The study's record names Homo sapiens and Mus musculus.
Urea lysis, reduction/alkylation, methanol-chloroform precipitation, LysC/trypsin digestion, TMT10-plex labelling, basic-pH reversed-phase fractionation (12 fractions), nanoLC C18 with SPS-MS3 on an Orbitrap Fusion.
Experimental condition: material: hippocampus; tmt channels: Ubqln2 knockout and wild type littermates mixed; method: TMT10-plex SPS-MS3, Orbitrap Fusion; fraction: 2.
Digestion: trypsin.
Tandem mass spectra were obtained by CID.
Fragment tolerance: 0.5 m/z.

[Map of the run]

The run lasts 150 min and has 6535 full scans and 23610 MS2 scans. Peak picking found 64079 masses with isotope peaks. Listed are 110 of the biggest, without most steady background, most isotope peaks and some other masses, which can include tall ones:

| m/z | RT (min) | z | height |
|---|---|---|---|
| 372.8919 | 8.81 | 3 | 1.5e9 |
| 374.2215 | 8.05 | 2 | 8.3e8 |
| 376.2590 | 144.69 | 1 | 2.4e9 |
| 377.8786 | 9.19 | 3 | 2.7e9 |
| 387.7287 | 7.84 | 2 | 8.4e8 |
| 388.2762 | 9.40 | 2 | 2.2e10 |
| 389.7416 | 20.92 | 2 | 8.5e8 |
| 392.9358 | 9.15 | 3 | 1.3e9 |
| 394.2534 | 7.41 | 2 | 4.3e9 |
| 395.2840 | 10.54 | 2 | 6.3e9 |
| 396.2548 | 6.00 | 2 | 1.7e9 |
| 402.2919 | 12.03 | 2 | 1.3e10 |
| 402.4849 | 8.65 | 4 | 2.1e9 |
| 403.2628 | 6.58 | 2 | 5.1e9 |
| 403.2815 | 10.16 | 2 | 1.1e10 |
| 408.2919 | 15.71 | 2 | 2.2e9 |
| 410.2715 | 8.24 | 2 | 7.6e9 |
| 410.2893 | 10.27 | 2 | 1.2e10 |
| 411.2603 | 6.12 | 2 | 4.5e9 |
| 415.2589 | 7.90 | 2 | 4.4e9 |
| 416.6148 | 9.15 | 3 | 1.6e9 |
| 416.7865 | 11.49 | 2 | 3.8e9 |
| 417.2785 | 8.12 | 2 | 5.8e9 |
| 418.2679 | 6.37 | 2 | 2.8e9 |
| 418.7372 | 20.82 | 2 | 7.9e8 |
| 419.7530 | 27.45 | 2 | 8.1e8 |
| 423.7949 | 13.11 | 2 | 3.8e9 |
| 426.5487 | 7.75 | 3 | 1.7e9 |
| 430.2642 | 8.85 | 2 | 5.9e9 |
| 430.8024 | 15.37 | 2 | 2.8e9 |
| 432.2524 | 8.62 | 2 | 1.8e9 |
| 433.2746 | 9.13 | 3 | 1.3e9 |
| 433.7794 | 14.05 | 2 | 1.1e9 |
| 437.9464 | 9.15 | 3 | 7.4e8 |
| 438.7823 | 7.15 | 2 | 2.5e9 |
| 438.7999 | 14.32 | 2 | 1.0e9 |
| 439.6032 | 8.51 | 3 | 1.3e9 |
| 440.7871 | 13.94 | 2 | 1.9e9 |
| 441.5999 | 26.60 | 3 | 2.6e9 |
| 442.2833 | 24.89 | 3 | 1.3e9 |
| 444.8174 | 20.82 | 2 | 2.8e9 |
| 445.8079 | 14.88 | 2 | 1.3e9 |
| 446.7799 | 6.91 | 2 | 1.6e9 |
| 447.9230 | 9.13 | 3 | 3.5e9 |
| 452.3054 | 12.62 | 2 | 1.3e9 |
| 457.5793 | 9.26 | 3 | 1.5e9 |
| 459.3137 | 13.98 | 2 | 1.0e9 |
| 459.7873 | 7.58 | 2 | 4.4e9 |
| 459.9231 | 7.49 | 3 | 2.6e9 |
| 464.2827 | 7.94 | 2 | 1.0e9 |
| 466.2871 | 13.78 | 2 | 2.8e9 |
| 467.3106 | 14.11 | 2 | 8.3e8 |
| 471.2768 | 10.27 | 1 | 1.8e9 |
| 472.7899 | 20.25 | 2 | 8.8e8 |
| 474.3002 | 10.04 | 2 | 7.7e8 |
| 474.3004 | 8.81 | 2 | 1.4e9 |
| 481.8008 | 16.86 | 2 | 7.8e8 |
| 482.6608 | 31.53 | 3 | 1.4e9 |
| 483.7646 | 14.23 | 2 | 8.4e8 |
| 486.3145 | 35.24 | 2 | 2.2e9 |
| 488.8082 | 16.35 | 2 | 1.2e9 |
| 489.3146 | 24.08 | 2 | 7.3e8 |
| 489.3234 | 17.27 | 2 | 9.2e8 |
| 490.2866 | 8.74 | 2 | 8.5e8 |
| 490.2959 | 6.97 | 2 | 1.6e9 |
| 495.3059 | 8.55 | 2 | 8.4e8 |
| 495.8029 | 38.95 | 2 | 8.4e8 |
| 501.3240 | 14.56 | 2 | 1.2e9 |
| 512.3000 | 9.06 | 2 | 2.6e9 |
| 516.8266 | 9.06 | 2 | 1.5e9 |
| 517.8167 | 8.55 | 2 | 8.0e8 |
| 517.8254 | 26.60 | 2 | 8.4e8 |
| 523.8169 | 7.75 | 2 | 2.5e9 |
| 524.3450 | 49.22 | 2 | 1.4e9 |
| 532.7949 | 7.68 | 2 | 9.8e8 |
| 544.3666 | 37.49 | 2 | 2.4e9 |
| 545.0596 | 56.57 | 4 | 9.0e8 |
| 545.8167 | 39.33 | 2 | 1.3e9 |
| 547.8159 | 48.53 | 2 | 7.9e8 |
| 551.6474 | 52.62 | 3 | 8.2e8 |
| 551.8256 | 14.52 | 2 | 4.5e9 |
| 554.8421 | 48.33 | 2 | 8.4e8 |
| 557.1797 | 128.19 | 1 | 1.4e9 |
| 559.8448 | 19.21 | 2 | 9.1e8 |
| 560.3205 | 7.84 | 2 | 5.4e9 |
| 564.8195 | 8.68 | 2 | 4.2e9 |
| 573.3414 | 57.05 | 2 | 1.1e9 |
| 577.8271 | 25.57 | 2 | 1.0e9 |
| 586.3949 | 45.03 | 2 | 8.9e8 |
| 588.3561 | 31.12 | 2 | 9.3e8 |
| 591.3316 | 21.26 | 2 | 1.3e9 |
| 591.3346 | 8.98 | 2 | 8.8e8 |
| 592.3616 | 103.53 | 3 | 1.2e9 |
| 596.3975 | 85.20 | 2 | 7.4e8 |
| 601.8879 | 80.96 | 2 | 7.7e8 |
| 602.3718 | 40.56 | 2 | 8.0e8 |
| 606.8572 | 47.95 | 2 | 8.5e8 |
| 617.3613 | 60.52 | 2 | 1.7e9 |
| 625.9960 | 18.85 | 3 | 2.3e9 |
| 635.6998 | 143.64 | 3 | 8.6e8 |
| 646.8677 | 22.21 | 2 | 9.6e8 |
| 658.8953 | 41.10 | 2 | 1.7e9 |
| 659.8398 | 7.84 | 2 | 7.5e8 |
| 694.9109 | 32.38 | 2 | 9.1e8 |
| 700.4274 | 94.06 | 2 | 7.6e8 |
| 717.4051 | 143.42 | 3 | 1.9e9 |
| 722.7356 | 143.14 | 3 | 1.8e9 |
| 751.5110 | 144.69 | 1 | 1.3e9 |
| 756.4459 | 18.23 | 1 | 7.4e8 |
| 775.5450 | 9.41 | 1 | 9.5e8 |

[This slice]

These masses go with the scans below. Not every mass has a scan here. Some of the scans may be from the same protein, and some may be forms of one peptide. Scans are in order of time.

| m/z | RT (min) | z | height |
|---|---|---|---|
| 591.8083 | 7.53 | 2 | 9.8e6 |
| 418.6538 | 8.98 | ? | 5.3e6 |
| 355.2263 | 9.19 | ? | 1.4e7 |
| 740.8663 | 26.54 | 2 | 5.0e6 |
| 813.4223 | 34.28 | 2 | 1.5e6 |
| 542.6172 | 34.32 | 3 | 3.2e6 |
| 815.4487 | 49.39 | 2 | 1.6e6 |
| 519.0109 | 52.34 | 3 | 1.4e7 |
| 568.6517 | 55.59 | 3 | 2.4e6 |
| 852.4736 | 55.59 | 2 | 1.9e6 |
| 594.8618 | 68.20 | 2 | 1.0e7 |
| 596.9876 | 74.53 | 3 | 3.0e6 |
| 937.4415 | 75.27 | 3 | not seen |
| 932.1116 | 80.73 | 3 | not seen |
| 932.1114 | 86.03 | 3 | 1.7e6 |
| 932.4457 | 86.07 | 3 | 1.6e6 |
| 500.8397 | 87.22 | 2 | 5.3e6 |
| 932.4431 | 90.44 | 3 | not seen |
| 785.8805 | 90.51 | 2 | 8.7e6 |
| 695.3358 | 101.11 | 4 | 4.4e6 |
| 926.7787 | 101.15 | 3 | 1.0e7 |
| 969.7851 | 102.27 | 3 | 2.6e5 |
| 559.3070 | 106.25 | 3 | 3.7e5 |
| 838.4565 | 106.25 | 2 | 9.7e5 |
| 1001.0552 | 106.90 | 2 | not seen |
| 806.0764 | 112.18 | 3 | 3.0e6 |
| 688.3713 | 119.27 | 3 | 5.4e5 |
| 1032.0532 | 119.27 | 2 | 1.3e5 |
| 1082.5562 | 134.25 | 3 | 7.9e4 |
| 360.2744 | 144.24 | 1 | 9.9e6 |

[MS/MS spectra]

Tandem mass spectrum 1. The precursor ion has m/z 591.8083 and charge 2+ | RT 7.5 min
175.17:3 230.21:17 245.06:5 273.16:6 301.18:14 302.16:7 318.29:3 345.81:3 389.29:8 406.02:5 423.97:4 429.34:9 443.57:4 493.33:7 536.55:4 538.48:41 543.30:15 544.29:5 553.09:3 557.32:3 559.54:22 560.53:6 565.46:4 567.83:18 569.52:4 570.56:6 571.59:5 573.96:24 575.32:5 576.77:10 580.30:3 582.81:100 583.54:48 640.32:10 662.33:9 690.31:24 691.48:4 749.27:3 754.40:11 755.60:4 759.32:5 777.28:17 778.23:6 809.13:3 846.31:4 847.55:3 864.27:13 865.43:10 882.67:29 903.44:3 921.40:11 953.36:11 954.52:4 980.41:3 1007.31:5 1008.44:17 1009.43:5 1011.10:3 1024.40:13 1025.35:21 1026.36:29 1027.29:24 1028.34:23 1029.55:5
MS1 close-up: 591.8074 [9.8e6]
Ion assignments: 175.17 (y1 +R); 493.33 (y5); 640.32 (y6 +F); 754.40 (y7 +N); 301.18 (b1 +[TMT6plex]-A); 429.34 (b2 +Q); 543.30 (b3 +N); 690.31 (b4 +F); 777.28 (b5 +S); 921.40 (b7 +SG); 1008.44 (b8 +S); 245.06 (y2-NH3); 759.32 (b5-H2O); 846.31 (b6-H2O); 903.44 (b7-H2O); 273.16 (a1); 662.33 (a4); 864.27 (b6 or y8-H2O); 582.81 (precursor-H2O 2+); 544.29 (b3 M+1); 691.48 (b4 M+1); 755.60 (y7 M+1); 778.23 (b5 M+1); 1009.43 (b8 M+1)
Best match: [TMT6plex]-AQNFSSGSR
Probability: 99%
Alternative assignments: none close
Protein: Death-inducer obliterator 1 (Dido1, Q8C9B9)

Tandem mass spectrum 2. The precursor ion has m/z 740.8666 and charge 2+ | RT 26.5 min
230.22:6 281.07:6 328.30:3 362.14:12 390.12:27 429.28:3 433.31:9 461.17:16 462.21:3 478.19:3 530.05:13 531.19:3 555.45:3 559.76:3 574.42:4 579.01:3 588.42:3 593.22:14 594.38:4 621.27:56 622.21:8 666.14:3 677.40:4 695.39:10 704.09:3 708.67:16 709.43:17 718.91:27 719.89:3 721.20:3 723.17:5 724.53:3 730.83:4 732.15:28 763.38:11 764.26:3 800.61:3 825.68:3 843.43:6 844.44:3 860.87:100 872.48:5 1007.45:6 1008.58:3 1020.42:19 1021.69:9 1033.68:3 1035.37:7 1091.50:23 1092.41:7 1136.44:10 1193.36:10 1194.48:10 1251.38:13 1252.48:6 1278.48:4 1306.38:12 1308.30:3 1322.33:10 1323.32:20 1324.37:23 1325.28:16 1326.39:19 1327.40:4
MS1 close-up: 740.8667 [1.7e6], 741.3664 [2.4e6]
Ion assignments: 763.38 (y7); 1020.42 (y9 +C[Carbamidomethyl]P); 1091.50 (y10 +A); 390.12 (b1 +[TMT6plex]-C[Carbamidomethyl]); 461.17 (b2 +A); 621.27 (b3 +C[Carbamidomethyl]); 872.48 (b6 +PPG); 1035.37 (b7 +Y); 1136.44 (b8 +T); 1193.36 (b9 +G); 429.28 (y4-NH3); 843.43 (y8-NH3); 362.14 (a1); 433.31 (a2); 593.22 (a3); 1007.45 (a7); 462.21 (b2 M+1); 622.21 (b3 M+1); 764.26 (y7 M+1); 1092.41 (y10 M+1)
Best match: [TMT6plex]-C[Carbamidomethyl]AC[Carbamidomethyl]PPGYTGIR
Probability: 99%
Alternative assignments: none close
Protein: Netrin-G2 (Ntng2, Q8R4F1)

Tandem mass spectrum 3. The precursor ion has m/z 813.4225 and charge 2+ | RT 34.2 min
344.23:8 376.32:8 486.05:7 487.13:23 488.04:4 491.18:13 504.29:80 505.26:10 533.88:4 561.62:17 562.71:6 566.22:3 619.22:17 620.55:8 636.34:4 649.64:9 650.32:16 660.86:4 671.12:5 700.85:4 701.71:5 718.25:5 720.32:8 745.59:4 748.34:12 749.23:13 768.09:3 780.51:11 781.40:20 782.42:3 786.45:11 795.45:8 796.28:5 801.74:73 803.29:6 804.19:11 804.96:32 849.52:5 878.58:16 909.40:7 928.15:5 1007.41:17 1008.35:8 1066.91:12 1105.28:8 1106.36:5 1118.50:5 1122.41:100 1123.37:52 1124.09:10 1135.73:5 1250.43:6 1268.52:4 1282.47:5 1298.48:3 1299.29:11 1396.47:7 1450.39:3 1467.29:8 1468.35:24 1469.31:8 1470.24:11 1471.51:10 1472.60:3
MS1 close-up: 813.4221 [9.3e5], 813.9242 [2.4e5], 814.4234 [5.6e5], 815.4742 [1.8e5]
Ion assignments: 376.32 (y1 +K[TMT6plex]); 504.29 (y2 +Q); 718.25 (y4 +VD); 1282.47 (y8); 344.23 (b1 +[TMT6plex]-N); 491.18 (b2 +F); 748.34 (b4 +QE); 1122.41 (b7 +C[Carbamidomethyl]VD); 1250.43 (b8 +Q); 487.13 (y2-NH3); 1118.50 (y7-NH3); 720.32 (a4); 619.22 (b3 or y3); 1007.41 (y6 or b6); 804.19 (precursor-H2O 2+); 488.04 (y2-NH3 M+1); 505.26 (y2 M+1); 1123.37 (b7 M+1)
Best match: [TMT6plex]-NFQEC[Carbamidomethyl]VDQK[TMT6plex]
Probability: 99%
Alternative assignments: none close
Protein: Repulsive guidance molecule A (Rgma, Q6PCX7)

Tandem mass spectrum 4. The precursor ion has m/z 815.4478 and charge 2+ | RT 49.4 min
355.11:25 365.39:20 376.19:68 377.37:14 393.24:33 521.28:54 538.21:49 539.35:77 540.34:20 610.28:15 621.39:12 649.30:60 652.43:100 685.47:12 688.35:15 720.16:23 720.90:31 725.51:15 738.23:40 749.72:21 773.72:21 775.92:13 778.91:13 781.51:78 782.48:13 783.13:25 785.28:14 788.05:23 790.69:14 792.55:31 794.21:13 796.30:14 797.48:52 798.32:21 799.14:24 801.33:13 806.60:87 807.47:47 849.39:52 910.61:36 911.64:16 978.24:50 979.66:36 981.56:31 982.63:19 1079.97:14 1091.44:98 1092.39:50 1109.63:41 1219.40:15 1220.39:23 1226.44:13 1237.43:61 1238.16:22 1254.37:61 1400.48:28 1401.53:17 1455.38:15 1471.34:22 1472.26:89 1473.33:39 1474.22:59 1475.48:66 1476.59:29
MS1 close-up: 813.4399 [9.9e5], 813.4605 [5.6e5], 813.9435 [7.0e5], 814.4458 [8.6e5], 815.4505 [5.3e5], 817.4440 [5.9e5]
Ion assignments: 376.19 (y1 +K[TMT6plex]); 539.35 (y2 +Y); 652.43 (y3 +L); 781.51 (y4 +E); 910.61 (y5 +E); 981.56 (y6 +A); 1109.63 (y7 +Q); 1237.43 (y8 +Q); 393.24 (b1 +[TMT6plex]-Y); 521.28 (b2 +Q); 649.30 (b3 +Q); 720.16 (b4 +A); 849.39 (b5 +E); 1091.44 (b7 +EL); 365.39 (a1); 621.39 (a3); 806.60 (precursor-H2O 2+); 377.37 (y1 M+1); 540.34 (y2 M+1); 782.48 (y4 M+1); 911.64 (y5 M+1); 982.63 (y6 M+1); 1092.39 (b7 M+1)
Best match: [TMT6plex]-YQQAEELYK[TMT6plex]
Probability: 99%
Alternative assignments: none close
Protein: Kinesin light chain 3 (Klc3, Q91W40)

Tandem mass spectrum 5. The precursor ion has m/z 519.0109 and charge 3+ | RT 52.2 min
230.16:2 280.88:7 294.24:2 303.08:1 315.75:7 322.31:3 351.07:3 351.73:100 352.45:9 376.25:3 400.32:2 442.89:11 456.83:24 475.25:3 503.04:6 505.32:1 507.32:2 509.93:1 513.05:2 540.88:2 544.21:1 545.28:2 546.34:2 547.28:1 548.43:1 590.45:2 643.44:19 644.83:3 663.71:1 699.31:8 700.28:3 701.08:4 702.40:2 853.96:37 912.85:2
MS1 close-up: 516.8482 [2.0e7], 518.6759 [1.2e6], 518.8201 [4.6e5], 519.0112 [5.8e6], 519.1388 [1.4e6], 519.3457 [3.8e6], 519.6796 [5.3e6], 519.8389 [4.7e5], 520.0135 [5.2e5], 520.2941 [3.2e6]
Ion assignments: 376.25 (y1 +K[TMT6plex]); 475.25 (y2 +V); 546.34 (y3 +A); 643.44 (y4 +P); 322.31 (y4 2+); 294.24 (b1 2+ +[TMT6plex]-K[TMT6plex]); 702.40 (b2 +D); 351.73 (b2 2+); 400.32 (b3 2+ +P); 456.83 (b4 2+ +L)
Best match: [TMT6plex]-K[TMT6plex]DPLPAVK[TMT6plex]
Probability: 99%
Alternative assignments: none close
Protein: Ensconsin (Map7, O88735)

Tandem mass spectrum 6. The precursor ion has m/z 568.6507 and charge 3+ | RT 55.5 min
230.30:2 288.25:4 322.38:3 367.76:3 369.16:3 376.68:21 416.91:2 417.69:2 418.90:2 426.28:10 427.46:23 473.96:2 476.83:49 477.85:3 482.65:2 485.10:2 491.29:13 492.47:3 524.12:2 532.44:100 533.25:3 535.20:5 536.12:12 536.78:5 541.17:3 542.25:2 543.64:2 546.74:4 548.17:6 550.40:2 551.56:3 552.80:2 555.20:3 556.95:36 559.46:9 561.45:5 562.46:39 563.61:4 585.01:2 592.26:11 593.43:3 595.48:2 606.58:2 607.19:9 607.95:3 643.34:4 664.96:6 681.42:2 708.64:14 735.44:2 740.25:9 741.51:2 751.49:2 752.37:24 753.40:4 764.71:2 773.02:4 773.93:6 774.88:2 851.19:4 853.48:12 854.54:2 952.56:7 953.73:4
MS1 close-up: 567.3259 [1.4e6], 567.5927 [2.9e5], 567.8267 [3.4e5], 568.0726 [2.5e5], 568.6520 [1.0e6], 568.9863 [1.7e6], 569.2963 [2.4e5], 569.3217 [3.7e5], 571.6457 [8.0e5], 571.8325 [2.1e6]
Ion assignments: 491.29 (y2 +DK[TMT6plex]); 592.26 (y3 +T); 752.37 (y4 +C[Carbamidomethyl]); 376.68 (y4 2+); 426.28 (y5 2+ +V); 853.48 (b6); 427.46 (b6 2+); 952.56 (b7 +V); 476.83 (b7 2+); 556.95 (b8 2+ +C[Carbamidomethyl]); 607.19 (b9 2+ +T); 562.46 (precursor-H2O 3+); 492.47 (y2 M+1); 593.43 (y3 M+1); 753.40 (y4 M+1); 854.54 (b6 M+1); 953.73 (b7 M+1)
Best match: [TMT6plex]-EPVGQIVC[Carbamidomethyl]TDK[TMT6plex]
Probability: 99%
Alternative assignments: none close
Protein: WD repeat and FYVE domain-containing protein 3 (Wdfy3, Q6VNB8)

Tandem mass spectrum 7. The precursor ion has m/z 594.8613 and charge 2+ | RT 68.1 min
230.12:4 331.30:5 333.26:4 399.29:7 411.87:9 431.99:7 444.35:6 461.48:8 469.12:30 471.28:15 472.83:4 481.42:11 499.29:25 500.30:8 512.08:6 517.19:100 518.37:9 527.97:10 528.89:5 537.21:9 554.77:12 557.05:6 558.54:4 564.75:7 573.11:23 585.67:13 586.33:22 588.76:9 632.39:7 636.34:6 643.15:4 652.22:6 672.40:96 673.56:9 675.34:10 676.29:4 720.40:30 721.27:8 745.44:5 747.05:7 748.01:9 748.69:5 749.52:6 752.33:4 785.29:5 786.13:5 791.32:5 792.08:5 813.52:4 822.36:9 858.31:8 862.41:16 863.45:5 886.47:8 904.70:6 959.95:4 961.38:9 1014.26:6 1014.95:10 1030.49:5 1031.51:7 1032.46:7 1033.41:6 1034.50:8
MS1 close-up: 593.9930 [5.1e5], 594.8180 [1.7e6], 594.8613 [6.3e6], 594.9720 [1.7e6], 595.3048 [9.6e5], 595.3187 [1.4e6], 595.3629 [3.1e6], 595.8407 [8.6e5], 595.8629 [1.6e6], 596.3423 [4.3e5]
Ion assignments: 517.19 (y4); 632.39 (y5 +D); 745.44 (y6 +L); 858.31 (y7 +L); 331.30 (b1 +[TMT6plex]-T); 444.35 (b2 +L); 672.40 (b4 +LD); 886.47 (b6 +LT); 499.29 (y4-H2O); 585.67 (precursor-H2O 2+); 518.37 (y4 M+1); 673.56 (b4 M+1)
Best match: [TMT6plex]-TLLDLTQR
Probability: 99%
Alternative assignments: none close
Protein: Adhesion G protein-coupled receptor B3 (Adgrb3, Q80ZF8)

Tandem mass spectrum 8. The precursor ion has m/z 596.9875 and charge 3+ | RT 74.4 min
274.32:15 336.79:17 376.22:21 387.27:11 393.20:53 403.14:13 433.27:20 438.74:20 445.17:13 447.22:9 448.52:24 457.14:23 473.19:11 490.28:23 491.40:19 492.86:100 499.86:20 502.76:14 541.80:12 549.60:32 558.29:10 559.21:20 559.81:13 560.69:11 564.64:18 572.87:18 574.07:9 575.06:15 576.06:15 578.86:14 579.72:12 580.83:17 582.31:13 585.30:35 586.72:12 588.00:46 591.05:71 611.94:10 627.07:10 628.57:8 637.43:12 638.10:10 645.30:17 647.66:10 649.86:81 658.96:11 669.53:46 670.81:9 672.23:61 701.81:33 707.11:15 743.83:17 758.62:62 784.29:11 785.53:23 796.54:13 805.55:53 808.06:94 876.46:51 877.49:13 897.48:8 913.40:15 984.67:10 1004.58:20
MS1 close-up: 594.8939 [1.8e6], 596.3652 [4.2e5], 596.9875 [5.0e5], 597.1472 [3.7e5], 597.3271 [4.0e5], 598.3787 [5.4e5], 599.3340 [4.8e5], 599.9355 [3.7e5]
Ion assignments: 274.32 (y2 +VR); 387.27 (y3 +L); 645.30 (y5 +EE); 805.55 (y6 +C[Carbamidomethyl]); 876.46 (y7 +A); 438.74 (y7 2+); 1004.58 (y8 +Q); 502.76 (y8 2+); 445.17 (b2 +[TMT6plex]-TN); 558.29 (b3 +I); 785.53 (b5 +NL); 984.67 (b7 +QA); 492.86 (b7 2+); 572.87 (b8 2+ +C[Carbamidomethyl]); 637.43 (b9 2+ +E); 701.81 (b10 2+ +E); 758.62 (b11 2+ +L); 808.06 (b12 2+ +V); 591.05 (precursor-H2O 3+); 877.49 (y7 M+1)
Best match: [TMT6plex]-TNINLQAC[Carbamidomethyl]EELVR
Probability: 99%
Alternative assignments: none close
Protein: WD repeat and FYVE domain-containing protein 3 (Wdfy3, Q6VNB8)

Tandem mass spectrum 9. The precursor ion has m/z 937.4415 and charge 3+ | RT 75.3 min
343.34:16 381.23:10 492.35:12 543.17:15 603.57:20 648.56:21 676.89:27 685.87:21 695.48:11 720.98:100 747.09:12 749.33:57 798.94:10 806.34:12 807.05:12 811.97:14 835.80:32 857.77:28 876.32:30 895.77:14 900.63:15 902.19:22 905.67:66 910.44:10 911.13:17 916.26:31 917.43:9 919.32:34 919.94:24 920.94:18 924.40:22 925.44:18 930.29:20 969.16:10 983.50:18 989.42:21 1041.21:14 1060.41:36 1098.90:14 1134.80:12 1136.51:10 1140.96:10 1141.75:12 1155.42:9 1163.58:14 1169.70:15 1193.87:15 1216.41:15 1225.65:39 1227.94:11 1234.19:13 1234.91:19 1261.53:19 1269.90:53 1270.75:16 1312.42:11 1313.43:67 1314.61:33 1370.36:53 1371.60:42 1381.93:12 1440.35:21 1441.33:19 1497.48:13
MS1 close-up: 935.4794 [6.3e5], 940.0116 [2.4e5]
Ion assignments: 543.17 (y5); 747.09 (y7 +GM[Oxidation]); 989.42 (y11); 1060.41 (y12 +A); 1440.35 (y16); 720.98 (y16 2+); 1497.48 (y17 +G); 749.33 (y17 2+); 835.80 (y19 2+ +TA); 983.50 (b6); 1313.43 (b10); 1370.36 (b11 +G); 876.32 (b15 2+); 911.13 (b16 2+ +A); 1134.80 (b22 2+); 1234.91 (b24 2+ +AE); 1269.90 (b25 2+ +A); 1225.65 (b24-H2O 2+); 1314.61 (b10 M+1); 1441.33 (y16 M+1)
Best match: [TMT6plex]-SMFLQM[Oxidation]GTTAGPPGEAGGGAGM[Oxidation]AEAPR
Probability: 50%
Alternative assignments: [TMT6plex]-SM[Oxidation]FLQMGTTAGPPGEAGGGAGM[Oxidation]AEAPR (40%)
Positional isomers that this scan does not fully resolve.
Protein: Neurabin-2 (Ppp1r9b, Q6R891)

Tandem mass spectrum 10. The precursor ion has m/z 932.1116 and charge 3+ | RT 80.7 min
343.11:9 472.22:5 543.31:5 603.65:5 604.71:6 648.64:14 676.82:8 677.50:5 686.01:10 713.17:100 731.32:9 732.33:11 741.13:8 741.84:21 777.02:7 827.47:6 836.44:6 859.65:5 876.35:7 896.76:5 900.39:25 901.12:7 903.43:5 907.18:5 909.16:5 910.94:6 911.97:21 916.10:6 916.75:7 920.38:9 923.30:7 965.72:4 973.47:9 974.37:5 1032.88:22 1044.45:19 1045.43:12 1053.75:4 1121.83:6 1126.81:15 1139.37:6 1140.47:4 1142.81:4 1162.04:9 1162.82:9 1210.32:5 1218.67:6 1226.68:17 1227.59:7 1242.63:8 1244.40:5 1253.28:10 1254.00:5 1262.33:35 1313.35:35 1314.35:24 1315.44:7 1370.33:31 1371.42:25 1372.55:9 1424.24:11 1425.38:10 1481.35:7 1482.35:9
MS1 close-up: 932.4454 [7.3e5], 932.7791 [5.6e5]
Ion assignments: 343.11 (y3 +APR); 472.22 (y4 +E); 543.31 (y5 +A); 731.32 (y7 +GM); 916.10 (y10 +GGA); 973.47 (y11 +G); 1044.45 (y12 +A); 1424.24 (y16); 713.17 (y16 2+); 1481.35 (y17 +G); 741.84 (y17 2+); 777.02 (y18 2+ +A); 827.47 (y19 2+ +T); 836.44 (b5); 1242.63 (b9); 1313.35 (b10 +A); 1370.33 (b11 +G); 1032.88 (b20 2+); 1126.81 (b22 2+ +GM); 1162.04 (b23 2+ +A); 1226.68 (b24 2+ +E); 1262.33 (b25 2+ +A); 732.33 (y17-H2O 2+); 974.37 (y11 M+1); 1045.43 (y12 M+1); 1314.35 (b10 M+1); 1371.42 (b11 M+1); 1425.38 (y16 M+1)
Best match: [TMT6plex]-SMFLQM[Oxidation]GTTAGPPGEAGGGAGMAEAPR
Probability: 90%
Alternative assignments: [TMT6plex]-SM[Oxidation]FLQMGTTAGPPGEAGGGAGMAEAPR (10%)
Positional isomers that this scan does not fully resolve.
Protein: Neurabin-2 (Ppp1r9b, Q6R891)

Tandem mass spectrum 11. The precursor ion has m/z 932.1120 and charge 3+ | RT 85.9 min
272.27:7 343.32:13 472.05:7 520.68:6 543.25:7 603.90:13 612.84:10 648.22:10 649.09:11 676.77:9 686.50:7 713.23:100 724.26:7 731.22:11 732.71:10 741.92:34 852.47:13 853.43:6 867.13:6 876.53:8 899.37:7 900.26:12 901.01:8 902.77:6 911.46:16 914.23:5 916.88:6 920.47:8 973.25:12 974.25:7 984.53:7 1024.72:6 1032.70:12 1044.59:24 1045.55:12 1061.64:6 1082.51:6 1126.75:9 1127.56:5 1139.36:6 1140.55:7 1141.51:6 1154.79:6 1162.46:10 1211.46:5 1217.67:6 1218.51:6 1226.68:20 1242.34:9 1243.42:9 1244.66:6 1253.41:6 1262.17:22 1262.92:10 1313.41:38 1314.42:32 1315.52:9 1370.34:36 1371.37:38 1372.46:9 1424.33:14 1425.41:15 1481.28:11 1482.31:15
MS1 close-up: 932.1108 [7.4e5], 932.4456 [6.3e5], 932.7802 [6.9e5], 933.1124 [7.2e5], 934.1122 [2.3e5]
The same precursor as scan 10, but 5 min later. A modification may sit on another residue here, which would move the fragments between the two sites. The peaks in common include that scan's b25 2+, y4, y5, y7, y11, y16, y16 2+ and y17.
Ion assignments: 472.05 (y4); 543.25 (y5 +A); 731.22 (y7 +GM); 973.25 (y11); 1424.33 (y16); 713.23 (y16 2+); 1481.28 (y17 +G); 724.26 (b4); 852.47 (b5 +Q); 1242.34 (b9); 1313.41 (b10 +A); 1370.34 (b11 +G); 911.46 (b16 2+); 1032.70 (b20 2+); 1126.75 (b22 2+ +GM); 1162.46 (b23 2+ +A); 1226.68 (b24 2+ +E); 1262.17 (b25 2+ +A); 853.43 (b5 M+1); 974.25 (y11 M+1); 1314.42 (b10 M+1); 1371.37 (b11 M+1); 1425.41 (y16 M+1)
Best match: [TMT6plex]-SM[Oxidation]FLQMGTTAGPPGEAGGGAGMAEAPR
Probability: 95%
Alternative assignments: none close
Protein: Neurabin-2 (Ppp1r9b, Q6R891)

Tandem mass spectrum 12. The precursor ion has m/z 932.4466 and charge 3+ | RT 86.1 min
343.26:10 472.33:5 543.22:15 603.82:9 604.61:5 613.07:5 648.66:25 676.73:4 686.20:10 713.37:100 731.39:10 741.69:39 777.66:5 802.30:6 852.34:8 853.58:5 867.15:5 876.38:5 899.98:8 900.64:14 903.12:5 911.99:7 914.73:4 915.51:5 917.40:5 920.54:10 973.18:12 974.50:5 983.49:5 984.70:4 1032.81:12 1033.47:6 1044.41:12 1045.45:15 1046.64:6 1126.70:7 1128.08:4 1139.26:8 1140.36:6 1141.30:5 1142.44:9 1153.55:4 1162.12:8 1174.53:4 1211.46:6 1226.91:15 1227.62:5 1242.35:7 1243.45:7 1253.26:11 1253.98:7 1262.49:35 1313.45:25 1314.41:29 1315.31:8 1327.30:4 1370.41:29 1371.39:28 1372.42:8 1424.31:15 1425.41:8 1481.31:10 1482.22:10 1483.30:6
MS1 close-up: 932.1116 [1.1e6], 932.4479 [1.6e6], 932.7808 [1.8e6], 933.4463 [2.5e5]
Ion assignments: 343.26 (y3 +APR); 543.22 (y5 +AE); 731.39 (y7 +GM); 973.18 (y11); 1044.41 (y12 +A); 1327.30 (y15 +PGE); 1424.31 (y16 +P); 1481.31 (y17 +G); 741.69 (y17 2+); 852.34 (b5); 983.49 (b6 +M); 1242.35 (b9 +GTT); 1313.45 (b10 +A); 1370.41 (b11 +G); 1032.81 (b20 2+); 1162.12 (b23 2+ +GMA); 1226.91 (b24 2+ +E); 1262.49 (b25 2+ +A); 1243.45 (b9 M+1); 1371.39 (b11 M+1); 1425.41 (y16 M+1); 1482.22 (y17 M+1)
Best match: [TMT6plex]-SM[Oxidation]FLQMGTTAGPPGEAGGGAGMAEAPR via the M+1 peak
Probability: 80%
Alternative assignments: [TMT6plex]-SMFLQM[Oxidation]GTTAGPPGEAGGGAGMAEAPR via the M+1 peak (15%)
Positional isomers that this scan does not fully resolve.
Protein: Neurabin-2 (Ppp1r9b, Q6R891)

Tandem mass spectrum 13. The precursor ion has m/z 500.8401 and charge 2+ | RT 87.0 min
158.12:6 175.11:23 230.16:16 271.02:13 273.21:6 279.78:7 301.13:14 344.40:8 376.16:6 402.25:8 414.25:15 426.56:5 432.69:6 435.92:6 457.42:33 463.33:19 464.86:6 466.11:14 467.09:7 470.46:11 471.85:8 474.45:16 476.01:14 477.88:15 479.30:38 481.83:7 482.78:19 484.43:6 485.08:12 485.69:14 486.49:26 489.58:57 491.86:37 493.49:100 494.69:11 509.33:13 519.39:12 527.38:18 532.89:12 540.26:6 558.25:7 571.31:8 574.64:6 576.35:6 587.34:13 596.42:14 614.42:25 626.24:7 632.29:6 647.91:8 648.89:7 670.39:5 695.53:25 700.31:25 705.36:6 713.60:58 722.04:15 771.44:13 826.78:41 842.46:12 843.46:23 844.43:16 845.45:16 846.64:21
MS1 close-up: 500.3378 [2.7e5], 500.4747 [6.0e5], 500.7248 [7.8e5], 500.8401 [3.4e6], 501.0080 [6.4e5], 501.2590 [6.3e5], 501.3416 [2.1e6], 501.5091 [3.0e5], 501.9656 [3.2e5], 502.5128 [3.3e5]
Ion assignments: 175.11 (y1 +R); 474.45 (y4 +SVL); 587.34 (y5 +L); 700.31 (y6 +L); 301.13 (b1 +[TMT6plex]-A); 414.25 (b2 +L); 527.38 (b3 +L); 614.42 (b4 +S); 713.60 (b5 +V); 826.78 (b6 +L); 158.12 (y1-NH3); 509.33 (b3-H2O); 596.42 (b4-H2O); 695.53 (b5-H2O); 273.21 (a1); 491.86 (precursor-H2O 2+)
Best match: [TMT6plex]-ALLSVLR
Probability: 90%
Alternative assignments: [TMT6plex]-ALLSVIR (5%)
The I/L forms fit the peaks equally well.
Protein: WD repeat and FYVE domain-containing protein 3 (Wdfy3, Q6VNB8) (or a close relative)

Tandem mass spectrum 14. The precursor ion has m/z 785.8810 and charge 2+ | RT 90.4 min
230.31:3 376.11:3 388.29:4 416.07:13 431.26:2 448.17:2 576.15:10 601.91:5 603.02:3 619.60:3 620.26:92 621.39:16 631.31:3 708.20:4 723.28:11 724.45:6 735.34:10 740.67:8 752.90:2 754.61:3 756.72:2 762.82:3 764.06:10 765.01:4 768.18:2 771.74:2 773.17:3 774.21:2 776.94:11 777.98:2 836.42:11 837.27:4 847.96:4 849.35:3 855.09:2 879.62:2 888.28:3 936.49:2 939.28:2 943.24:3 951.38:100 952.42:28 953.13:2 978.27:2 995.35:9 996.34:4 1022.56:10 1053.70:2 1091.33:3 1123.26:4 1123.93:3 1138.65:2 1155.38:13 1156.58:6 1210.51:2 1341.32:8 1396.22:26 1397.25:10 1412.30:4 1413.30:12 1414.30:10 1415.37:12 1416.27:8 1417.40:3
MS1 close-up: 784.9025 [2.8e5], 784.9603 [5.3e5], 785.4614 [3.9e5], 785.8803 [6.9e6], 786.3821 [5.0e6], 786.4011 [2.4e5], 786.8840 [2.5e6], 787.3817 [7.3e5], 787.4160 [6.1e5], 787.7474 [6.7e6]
Ion assignments: 448.17 (y4); 620.26 (y6 +AT); 735.34 (y7 +D); 995.35 (y9 +FL); 1155.38 (y10 +C[Carbamidomethyl]); 416.07 (b1 +[TMT6plex]-W); 576.15 (b2 +C[Carbamidomethyl]); 723.28 (b3 +F); 836.42 (b4 +L); 951.38 (b5 +D); 1022.56 (b6 +A); 1210.51 (b8 +TS); 431.26 (y4-NH3); 388.29 (a1); 776.94 (precursor-H2O 2+); 621.39 (y6 M+1); 724.45 (b3 M+1); 837.27 (b4 M+1); 952.42 (b5 M+1); 996.34 (y9 M+1)
Best match: [TMT6plex]-WC[Carbamidomethyl]FLDATSADR
Probability: 99%
Alternative assignments: none close
Protein: Diacylglycerol kinase iota (Dgki, D3YWQ0)

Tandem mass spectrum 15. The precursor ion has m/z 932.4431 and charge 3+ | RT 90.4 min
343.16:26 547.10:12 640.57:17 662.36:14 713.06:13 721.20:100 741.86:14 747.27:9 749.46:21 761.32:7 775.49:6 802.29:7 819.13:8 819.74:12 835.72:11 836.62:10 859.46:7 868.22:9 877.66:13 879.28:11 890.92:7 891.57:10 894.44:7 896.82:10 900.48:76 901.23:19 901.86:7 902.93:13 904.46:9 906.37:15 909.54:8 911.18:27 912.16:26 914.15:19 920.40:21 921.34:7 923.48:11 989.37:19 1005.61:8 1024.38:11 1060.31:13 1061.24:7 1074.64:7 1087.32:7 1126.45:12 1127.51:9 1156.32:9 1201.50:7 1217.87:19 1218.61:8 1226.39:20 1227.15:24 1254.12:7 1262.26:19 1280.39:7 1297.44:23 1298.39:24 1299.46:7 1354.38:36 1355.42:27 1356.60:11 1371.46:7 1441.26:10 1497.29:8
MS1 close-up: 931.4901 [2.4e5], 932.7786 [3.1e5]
Ion assignments: 343.16 (y3 +APR); 747.27 (y7); 989.37 (y11); 1060.31 (y12 +A); 721.20 (y16 2+); 749.46 (y17 2+ +G); 835.72 (y19 2+ +TA); 1297.44 (b10); 1354.38 (b11 +G); 868.22 (b15 2+); 1126.45 (b22 2+); 1262.26 (b25 2+ +AEA); 819.13 (b5-NH3); 1280.39 (b10-NH3); 894.44 (b16-H2O 2+); 914.15 (y21 2+ or y10-H2O); 1024.38 (b7 or b20 2+); 1226.39 (b9 or b24 2+); 1061.24 (y12 M+1); 1298.39 (b10 M+1); 1355.42 (b11 M+1)
Best match: [TMT6plex]-SMFLQMGTTAGPPGEAGGGAGM[Oxidation]AEAPR via the M+1 peak
Probability: 85%
Alternative assignments: anything else (15%)
Protein: Neurabin-2 (Ppp1r9b, Q6R891)

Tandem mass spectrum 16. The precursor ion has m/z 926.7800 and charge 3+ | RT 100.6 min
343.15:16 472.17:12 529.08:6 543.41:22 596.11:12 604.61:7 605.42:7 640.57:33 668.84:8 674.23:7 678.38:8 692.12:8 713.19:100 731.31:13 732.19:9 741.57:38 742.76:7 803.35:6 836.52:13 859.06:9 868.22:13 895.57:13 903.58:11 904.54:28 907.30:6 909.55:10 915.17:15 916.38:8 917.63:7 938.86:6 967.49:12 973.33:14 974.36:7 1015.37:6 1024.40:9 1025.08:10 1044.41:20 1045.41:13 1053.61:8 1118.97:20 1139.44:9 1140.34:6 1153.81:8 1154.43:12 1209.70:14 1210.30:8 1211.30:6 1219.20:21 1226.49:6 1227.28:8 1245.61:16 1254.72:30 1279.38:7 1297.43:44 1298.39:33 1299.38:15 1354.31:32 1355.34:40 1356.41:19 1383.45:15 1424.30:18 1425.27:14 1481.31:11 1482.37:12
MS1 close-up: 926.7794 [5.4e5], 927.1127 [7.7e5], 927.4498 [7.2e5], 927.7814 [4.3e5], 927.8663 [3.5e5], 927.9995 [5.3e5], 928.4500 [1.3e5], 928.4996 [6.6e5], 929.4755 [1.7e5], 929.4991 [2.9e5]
Relative to scan 10, this peptide measures about 15.99 Da lighter. Recurring here: that scan's y3, y4, y5, y7, y11, y12, y16 2+ and y17 2+. Shifted by that mass, divided by the ion's charge: scan 10's b9 to 1226.49, b10 to 1297.43, b11 to 1354.31, b22 2+ to 1118.97, b23 2+ to 1154.43.
Ion assignments: 343.15 (y3 +APR); 472.17 (y4 +E); 543.41 (y5 +A); 674.23 (y6 +M); 731.31 (y7 +G); 973.33 (y11); 1044.41 (y12 +A); 713.19 (y16 2+); 741.57 (y17 2+ +G); 836.52 (b5); 967.49 (b6 +M); 1226.49 (b9 +GTT); 1297.43 (b10 +A); 1354.31 (b11 +G); 803.35 (b14 2+ +PPG); 868.22 (b15 2+ +E); 903.58 (b16 2+ +A); 1118.97 (b22 2+); 1154.43 (b23 2+ +A); 1015.37 (b20-H2O 2+); 1209.70 (b24-H2O 2+); 859.06 (b15-H2O 2+ or y9); 1024.40 (b7 or b20 2+); 974.36 (y11 M+1); 1045.41 (y12 M+1); 1298.39 (b10 M+1)
Best match: [TMT6plex]-SMFLQMGTTAGPPGEAGGGAGMAEAPR
Probability: 99%
Alternative assignments: none close
Protein: Neurabin-2 (Ppp1r9b, Q6R891)

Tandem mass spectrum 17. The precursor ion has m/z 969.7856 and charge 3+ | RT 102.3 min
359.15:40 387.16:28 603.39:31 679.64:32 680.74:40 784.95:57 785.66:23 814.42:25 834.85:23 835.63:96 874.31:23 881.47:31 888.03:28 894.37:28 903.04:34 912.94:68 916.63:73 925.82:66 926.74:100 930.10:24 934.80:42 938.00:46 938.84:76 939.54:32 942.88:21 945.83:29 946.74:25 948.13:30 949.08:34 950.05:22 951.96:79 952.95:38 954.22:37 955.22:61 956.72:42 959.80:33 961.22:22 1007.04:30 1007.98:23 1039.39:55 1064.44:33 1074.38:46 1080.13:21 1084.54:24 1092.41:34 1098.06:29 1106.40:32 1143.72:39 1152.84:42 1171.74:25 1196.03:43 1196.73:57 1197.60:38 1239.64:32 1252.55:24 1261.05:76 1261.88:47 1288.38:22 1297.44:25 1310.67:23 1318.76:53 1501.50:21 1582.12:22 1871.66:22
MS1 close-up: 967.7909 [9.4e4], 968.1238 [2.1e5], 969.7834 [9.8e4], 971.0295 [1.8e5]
Ion assignments: 387.16 (y3 +DPR); 894.37 (y7); 1152.84 (y21 2+); 359.15 (b1 +[TMT6plex]-E); 603.39 (b3 +PF); 1092.41 (b8); 1310.67 (b10 +MS); 834.85 (b13 2+ +QET); 934.80 (b15 2+ +SL); 1007.04 (b17 2+ +GS); 1196.03 (b20 2+ +SQY); 1261.05 (b21 2+ +E)
Best match: [TMT6plex]-EPFSGPTFMSQETSLGSSQYEDPR via the M+1 peak
Probability: 80%
Alternative assignments: [TMT6plex]-EPFSGPTFMSQETSLGSSQ[Deamidated]YEDPR (10%)
Deamidation and a 13C precursor both add about 1 Da.
Protein: Death-inducer obliterator 1 (Dido1, Q8C9B9)

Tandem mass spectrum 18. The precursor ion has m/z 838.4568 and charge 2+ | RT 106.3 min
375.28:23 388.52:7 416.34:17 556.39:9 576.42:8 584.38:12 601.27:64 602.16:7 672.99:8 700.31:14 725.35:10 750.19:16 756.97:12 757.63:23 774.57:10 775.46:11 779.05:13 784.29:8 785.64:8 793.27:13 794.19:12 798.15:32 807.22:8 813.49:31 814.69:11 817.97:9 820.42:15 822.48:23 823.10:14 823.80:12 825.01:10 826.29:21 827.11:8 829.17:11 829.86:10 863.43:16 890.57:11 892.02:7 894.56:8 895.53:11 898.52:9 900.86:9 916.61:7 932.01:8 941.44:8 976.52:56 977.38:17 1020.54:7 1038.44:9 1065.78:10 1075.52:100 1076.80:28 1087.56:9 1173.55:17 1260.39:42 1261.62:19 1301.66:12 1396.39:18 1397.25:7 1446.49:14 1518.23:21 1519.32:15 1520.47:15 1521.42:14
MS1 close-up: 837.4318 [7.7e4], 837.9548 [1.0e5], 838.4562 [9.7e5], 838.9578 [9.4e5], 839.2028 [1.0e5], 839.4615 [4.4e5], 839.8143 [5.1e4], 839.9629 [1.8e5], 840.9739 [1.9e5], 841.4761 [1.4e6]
Ion assignments: 375.28 (y3 +SIR); 601.27 (y5 +PE); 700.31 (y6 +V); 813.49 (y7 +L); 1173.55 (y10 +SC[Carbamidomethyl]I); 1260.39 (y11 +S); 416.34 (b1 +[TMT6plex]-W); 750.19 (b4 +SSC[Carbamidomethyl]); 863.43 (b5 +I); 976.52 (b6 +L); 1075.52 (b7 +V); 1301.66 (b9 +PE); 602.16 (y5 M+1); 814.69 (y7 M+1); 977.38 (b6 M+1)
Best match: [TMT6plex]-WSSC[Carbamidomethyl]ILVPESIR
Probability: 99%
Alternative assignments: none close
Protein: Thrombospondin type-1 domain-containing protein 7B (Thsd7b, Q6P4U0)

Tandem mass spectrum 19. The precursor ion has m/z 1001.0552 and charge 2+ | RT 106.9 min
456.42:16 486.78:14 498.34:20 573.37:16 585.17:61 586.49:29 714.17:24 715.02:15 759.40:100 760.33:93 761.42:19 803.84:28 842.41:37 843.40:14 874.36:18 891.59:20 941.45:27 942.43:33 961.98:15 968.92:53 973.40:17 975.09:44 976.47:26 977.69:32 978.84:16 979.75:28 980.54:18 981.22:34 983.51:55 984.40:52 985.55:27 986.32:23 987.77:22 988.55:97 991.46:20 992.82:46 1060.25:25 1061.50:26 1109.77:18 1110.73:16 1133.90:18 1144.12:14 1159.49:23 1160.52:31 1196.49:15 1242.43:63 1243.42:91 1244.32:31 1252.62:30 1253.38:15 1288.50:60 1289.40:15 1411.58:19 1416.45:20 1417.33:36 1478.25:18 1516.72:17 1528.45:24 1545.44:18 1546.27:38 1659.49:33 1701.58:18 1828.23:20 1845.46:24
Ion assignments: 573.37 (y5); 759.40 (y7 +SV); 874.36 (y8 +D); 973.40 (y9 +V); 1060.25 (y10 +S); 1159.49 (y11 +V); 1416.45 (y14 +EGA); 456.42 (b2 +[TMT6plex]-LL); 585.17 (b3 +E); 714.17 (b4 +E); 842.41 (b6 +GA); 941.45 (b7 +V); 1242.43 (b10 +SVD); 992.82 (precursor-NH3 2+); 843.40 (b6 M+1)
Best match: [TMT6plex]-LLEEGAVSVDSVSPTLR
Probability: 99%
Alternative assignments: none close
Protein: WD repeat and FYVE domain-containing protein 3 (Wdfy3, Q6VNB8)

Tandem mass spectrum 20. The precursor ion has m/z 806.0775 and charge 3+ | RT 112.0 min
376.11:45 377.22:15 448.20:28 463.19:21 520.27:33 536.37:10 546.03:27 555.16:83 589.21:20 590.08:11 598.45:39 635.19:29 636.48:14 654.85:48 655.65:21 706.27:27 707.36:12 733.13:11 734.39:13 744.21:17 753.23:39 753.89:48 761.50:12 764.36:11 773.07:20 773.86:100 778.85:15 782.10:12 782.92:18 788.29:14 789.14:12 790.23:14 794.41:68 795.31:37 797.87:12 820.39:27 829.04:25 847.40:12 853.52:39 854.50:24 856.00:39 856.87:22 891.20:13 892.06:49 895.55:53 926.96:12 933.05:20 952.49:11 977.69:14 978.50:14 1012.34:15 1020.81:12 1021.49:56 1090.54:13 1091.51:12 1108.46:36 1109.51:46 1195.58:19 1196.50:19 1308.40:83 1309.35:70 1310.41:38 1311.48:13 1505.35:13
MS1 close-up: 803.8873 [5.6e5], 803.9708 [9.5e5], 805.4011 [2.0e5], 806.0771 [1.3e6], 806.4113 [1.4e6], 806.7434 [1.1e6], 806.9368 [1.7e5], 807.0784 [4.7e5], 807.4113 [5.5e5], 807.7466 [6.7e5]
Ion assignments: 376.11 (y1 +K[TMT6plex]); 463.19 (y2 +S); 520.27 (y3 +G); 635.19 (y4 +D); 706.27 (y5 +A); 853.52 (y6 +F); 1108.46 (y9 +PSA); 555.16 (y9 2+); 733.13 (y12 2+ +DEL); 820.39 (b5); 1195.58 (b8 +MDE); 1308.40 (b9 +L); 654.85 (b9 2+); 856.00 (b13 2+); 891.20 (b14 2+ +A); 977.69 (b16 2+ +DG); 1020.81 (b17 2+ +S); 377.22 (y1 M+1); 707.36 (y5 M+1); 854.50 (y6 M+1); 1309.35 (b9 M+1)
Best match: [TMT6plex]-VYQAEMDELPSAFADGSK[TMT6plex]
Probability: 99%
Alternative assignments: none close
Protein: Repulsive guidance molecule A (Rgma, Q6PCX7)

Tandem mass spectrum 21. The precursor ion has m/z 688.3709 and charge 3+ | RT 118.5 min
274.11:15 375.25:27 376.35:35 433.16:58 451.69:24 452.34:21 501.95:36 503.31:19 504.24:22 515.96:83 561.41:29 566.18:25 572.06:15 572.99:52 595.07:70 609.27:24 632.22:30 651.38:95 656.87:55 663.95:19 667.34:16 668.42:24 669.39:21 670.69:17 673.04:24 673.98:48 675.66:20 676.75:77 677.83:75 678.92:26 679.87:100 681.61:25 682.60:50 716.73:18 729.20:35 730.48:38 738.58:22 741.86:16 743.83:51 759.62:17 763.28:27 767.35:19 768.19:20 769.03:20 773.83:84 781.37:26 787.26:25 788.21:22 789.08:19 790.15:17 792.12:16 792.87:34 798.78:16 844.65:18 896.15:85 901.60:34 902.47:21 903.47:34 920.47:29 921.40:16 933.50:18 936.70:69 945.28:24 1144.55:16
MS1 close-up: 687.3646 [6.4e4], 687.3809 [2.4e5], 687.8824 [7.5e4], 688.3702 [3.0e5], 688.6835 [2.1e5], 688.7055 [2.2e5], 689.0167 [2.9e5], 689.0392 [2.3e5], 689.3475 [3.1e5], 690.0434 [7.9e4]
Ion assignments: 920.47 (y8); 945.28 (b15 2+); 901.60 (b6 or b14 2+); 682.60 (precursor-H2O 3+); 921.40 (y8 M+1)
Best match: [TMT6plex]-AIVQFLEINQSEEASR
Probability: 90%
Alternative assignments: none close
Protein: WD repeat and FYVE domain-containing protein 3 (Wdfy3, Q6VNB8)

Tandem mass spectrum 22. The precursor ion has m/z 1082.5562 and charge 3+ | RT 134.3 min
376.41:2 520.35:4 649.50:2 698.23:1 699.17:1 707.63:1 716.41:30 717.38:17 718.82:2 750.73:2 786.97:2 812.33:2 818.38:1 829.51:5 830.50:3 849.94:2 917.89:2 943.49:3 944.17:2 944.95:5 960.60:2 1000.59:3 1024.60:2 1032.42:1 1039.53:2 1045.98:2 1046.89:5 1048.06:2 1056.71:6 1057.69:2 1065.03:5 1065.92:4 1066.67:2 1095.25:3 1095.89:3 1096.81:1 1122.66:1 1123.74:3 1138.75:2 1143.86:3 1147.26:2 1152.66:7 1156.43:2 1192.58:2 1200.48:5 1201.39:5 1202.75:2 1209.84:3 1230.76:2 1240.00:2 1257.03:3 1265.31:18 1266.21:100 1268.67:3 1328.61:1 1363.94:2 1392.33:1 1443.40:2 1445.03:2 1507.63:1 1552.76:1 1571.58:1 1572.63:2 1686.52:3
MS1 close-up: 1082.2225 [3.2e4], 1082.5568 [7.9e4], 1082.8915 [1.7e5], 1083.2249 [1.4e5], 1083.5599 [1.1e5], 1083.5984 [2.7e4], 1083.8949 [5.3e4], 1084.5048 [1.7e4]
Ion assignments: 376.41 (y1 +K[TMT6plex]); 520.35 (y3 +GS); 716.41 (y5 +PV); 829.51 (y6 +L); 943.49 (y7 +N); 1056.71 (y8 +I); 1123.74 (y18 2+); 1000.59 (b7); 1200.48 (b9 +SI); 1265.31 (b20 2+); 1363.94 (b22 2+ +PV); 1039.53 (y8-NH3); 717.38 (y5 M+1); 830.50 (y6 M+1); 1057.69 (y8 M+1)
Best match: [TMT6plex]-QPNENGMSIQNENFEEVINLPVGSK[TMT6plex]
Probability: 99%
Alternative assignments: none close
Protein: Ensconsin (Map7, O88735)

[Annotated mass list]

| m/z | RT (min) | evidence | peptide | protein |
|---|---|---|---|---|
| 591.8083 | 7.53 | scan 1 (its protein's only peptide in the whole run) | [TMT6plex]-AQNFSSGSR | Dido1 (rests on one peptide) |
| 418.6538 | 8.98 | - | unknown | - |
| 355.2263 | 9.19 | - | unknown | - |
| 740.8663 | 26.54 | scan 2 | [TMT6plex]-C[Carbamidomethyl]AC[Carbamidomethyl]PPGYTGIR | Ntng2 |
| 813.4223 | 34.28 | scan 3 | [TMT6plex]-NFQEC[Carbamidomethyl]VDQK[TMT6plex] | Rgma |
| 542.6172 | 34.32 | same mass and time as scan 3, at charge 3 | [TMT6plex]-NFQEC[Carbamidomethyl]VDQK[TMT6plex] | Rgma |
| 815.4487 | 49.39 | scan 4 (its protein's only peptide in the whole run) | [TMT6plex]-YQQAEELYK[TMT6plex] | Klc3 (rests on one peptide) |
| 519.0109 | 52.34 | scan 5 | [TMT6plex]-K[TMT6plex]DPLPAVK[TMT6plex] | Map7 |
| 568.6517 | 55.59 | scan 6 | [TMT6plex]-EPVGQIVC[Carbamidomethyl]TDK[TMT6plex] | Wdfy3 |
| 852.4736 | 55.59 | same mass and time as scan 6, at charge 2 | [TMT6plex]-EPVGQIVC[Carbamidomethyl]TDK[TMT6plex] | Wdfy3 |
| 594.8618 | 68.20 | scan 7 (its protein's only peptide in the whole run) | [TMT6plex]-TLLDLTQR | Adgrb3 (rests on one peptide) |
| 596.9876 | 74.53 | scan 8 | [TMT6plex]-TNINLQAC[Carbamidomethyl]EELVR | Wdfy3 |
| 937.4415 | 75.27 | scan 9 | [TMT6plex]-SMFLQM[Oxidation]GTTAGPPGEAGGGAGM[Oxidation]AEAPR (site uncertain) | Ppp1r9b |
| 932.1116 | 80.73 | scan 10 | [TMT6plex]-SMFLQM[Oxidation]GTTAGPPGEAGGGAGMAEAPR (site uncertain) | Ppp1r9b |
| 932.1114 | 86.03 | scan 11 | [TMT6plex]-SM[Oxidation]FLQMGTTAGPPGEAGGGAGMAEAPR | Ppp1r9b |
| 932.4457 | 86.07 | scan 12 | [TMT6plex]-SM[Oxidation]FLQMGTTAGPPGEAGGGAGMAEAPR via the M+1 peak (site uncertain) | Ppp1r9b |
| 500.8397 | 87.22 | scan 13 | [TMT6plex]-ALLSVLR | Wdfy3 (or a close relative) |
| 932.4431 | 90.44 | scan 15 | [TMT6plex]-SMFLQMGTTAGPPGEAGGGAGM[Oxidation]AEAPR via the M+1 peak | Ppp1r9b |
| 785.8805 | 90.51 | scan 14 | [TMT6plex]-WC[Carbamidomethyl]FLDATSADR | Dgki |
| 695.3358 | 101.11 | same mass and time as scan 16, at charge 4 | [TMT6plex]-SMFLQMGTTAGPPGEAGGGAGMAEAPR | Ppp1r9b |
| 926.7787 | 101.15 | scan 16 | [TMT6plex]-SMFLQMGTTAGPPGEAGGGAGMAEAPR | Ppp1r9b |
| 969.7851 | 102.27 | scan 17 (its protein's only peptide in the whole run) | [TMT6plex]-EPFSGPTFMSQETSLGSSQYEDPR via the M+1 peak (uncertain) | Dido1 (rests on one peptide) |
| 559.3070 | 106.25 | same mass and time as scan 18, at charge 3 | [TMT6plex]-WSSC[Carbamidomethyl]ILVPESIR | Thsd7b |
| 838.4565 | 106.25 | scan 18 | [TMT6plex]-WSSC[Carbamidomethyl]ILVPESIR | Thsd7b |
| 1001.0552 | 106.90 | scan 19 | [TMT6plex]-LLEEGAVSVDSVSPTLR | Wdfy3 |
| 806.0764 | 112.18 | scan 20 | [TMT6plex]-VYQAEMDELPSAFADGSK[TMT6plex] | Rgma |
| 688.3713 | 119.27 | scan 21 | [TMT6plex]-AIVQFLEINQSEEASR | Wdfy3 |
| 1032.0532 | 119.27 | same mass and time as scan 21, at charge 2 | [TMT6plex]-AIVQFLEINQSEEASR | Wdfy3 |
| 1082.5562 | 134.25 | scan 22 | [TMT6plex]-QPNENGMSIQNENFEEVINLPVGSK[TMT6plex] | Map7 |
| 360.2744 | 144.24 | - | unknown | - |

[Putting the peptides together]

- Scans 1 and 17: 2 peptides of Death-inducer obliterator 1 (Dido1, Q8C9B9). These scans cover residues 1684-1716 of its 2256 residues.
- Scans 3 and 20: 2 peptides of Repulsive guidance molecule A (Rgma, Q6PCX7). These scans cover residues 223-249 of its 454 residues.
- Scans 5 and 22: 2 peptides of Ensconsin (Map7, O88735). These scans cover residues 384-391 and 661-685 of its 730 residues.
- Scans 6, 8, 13, 19 and 21: 5 peptides of WD repeat and FYVE domain-containing protein 3 (Wdfy3, Q6VNB8). These scans cover residues 107-122, 630-636, 747-763, 1652-1664 and 3002-3012 of its 3508 residues. 1 of the peptides could also come from a close relative.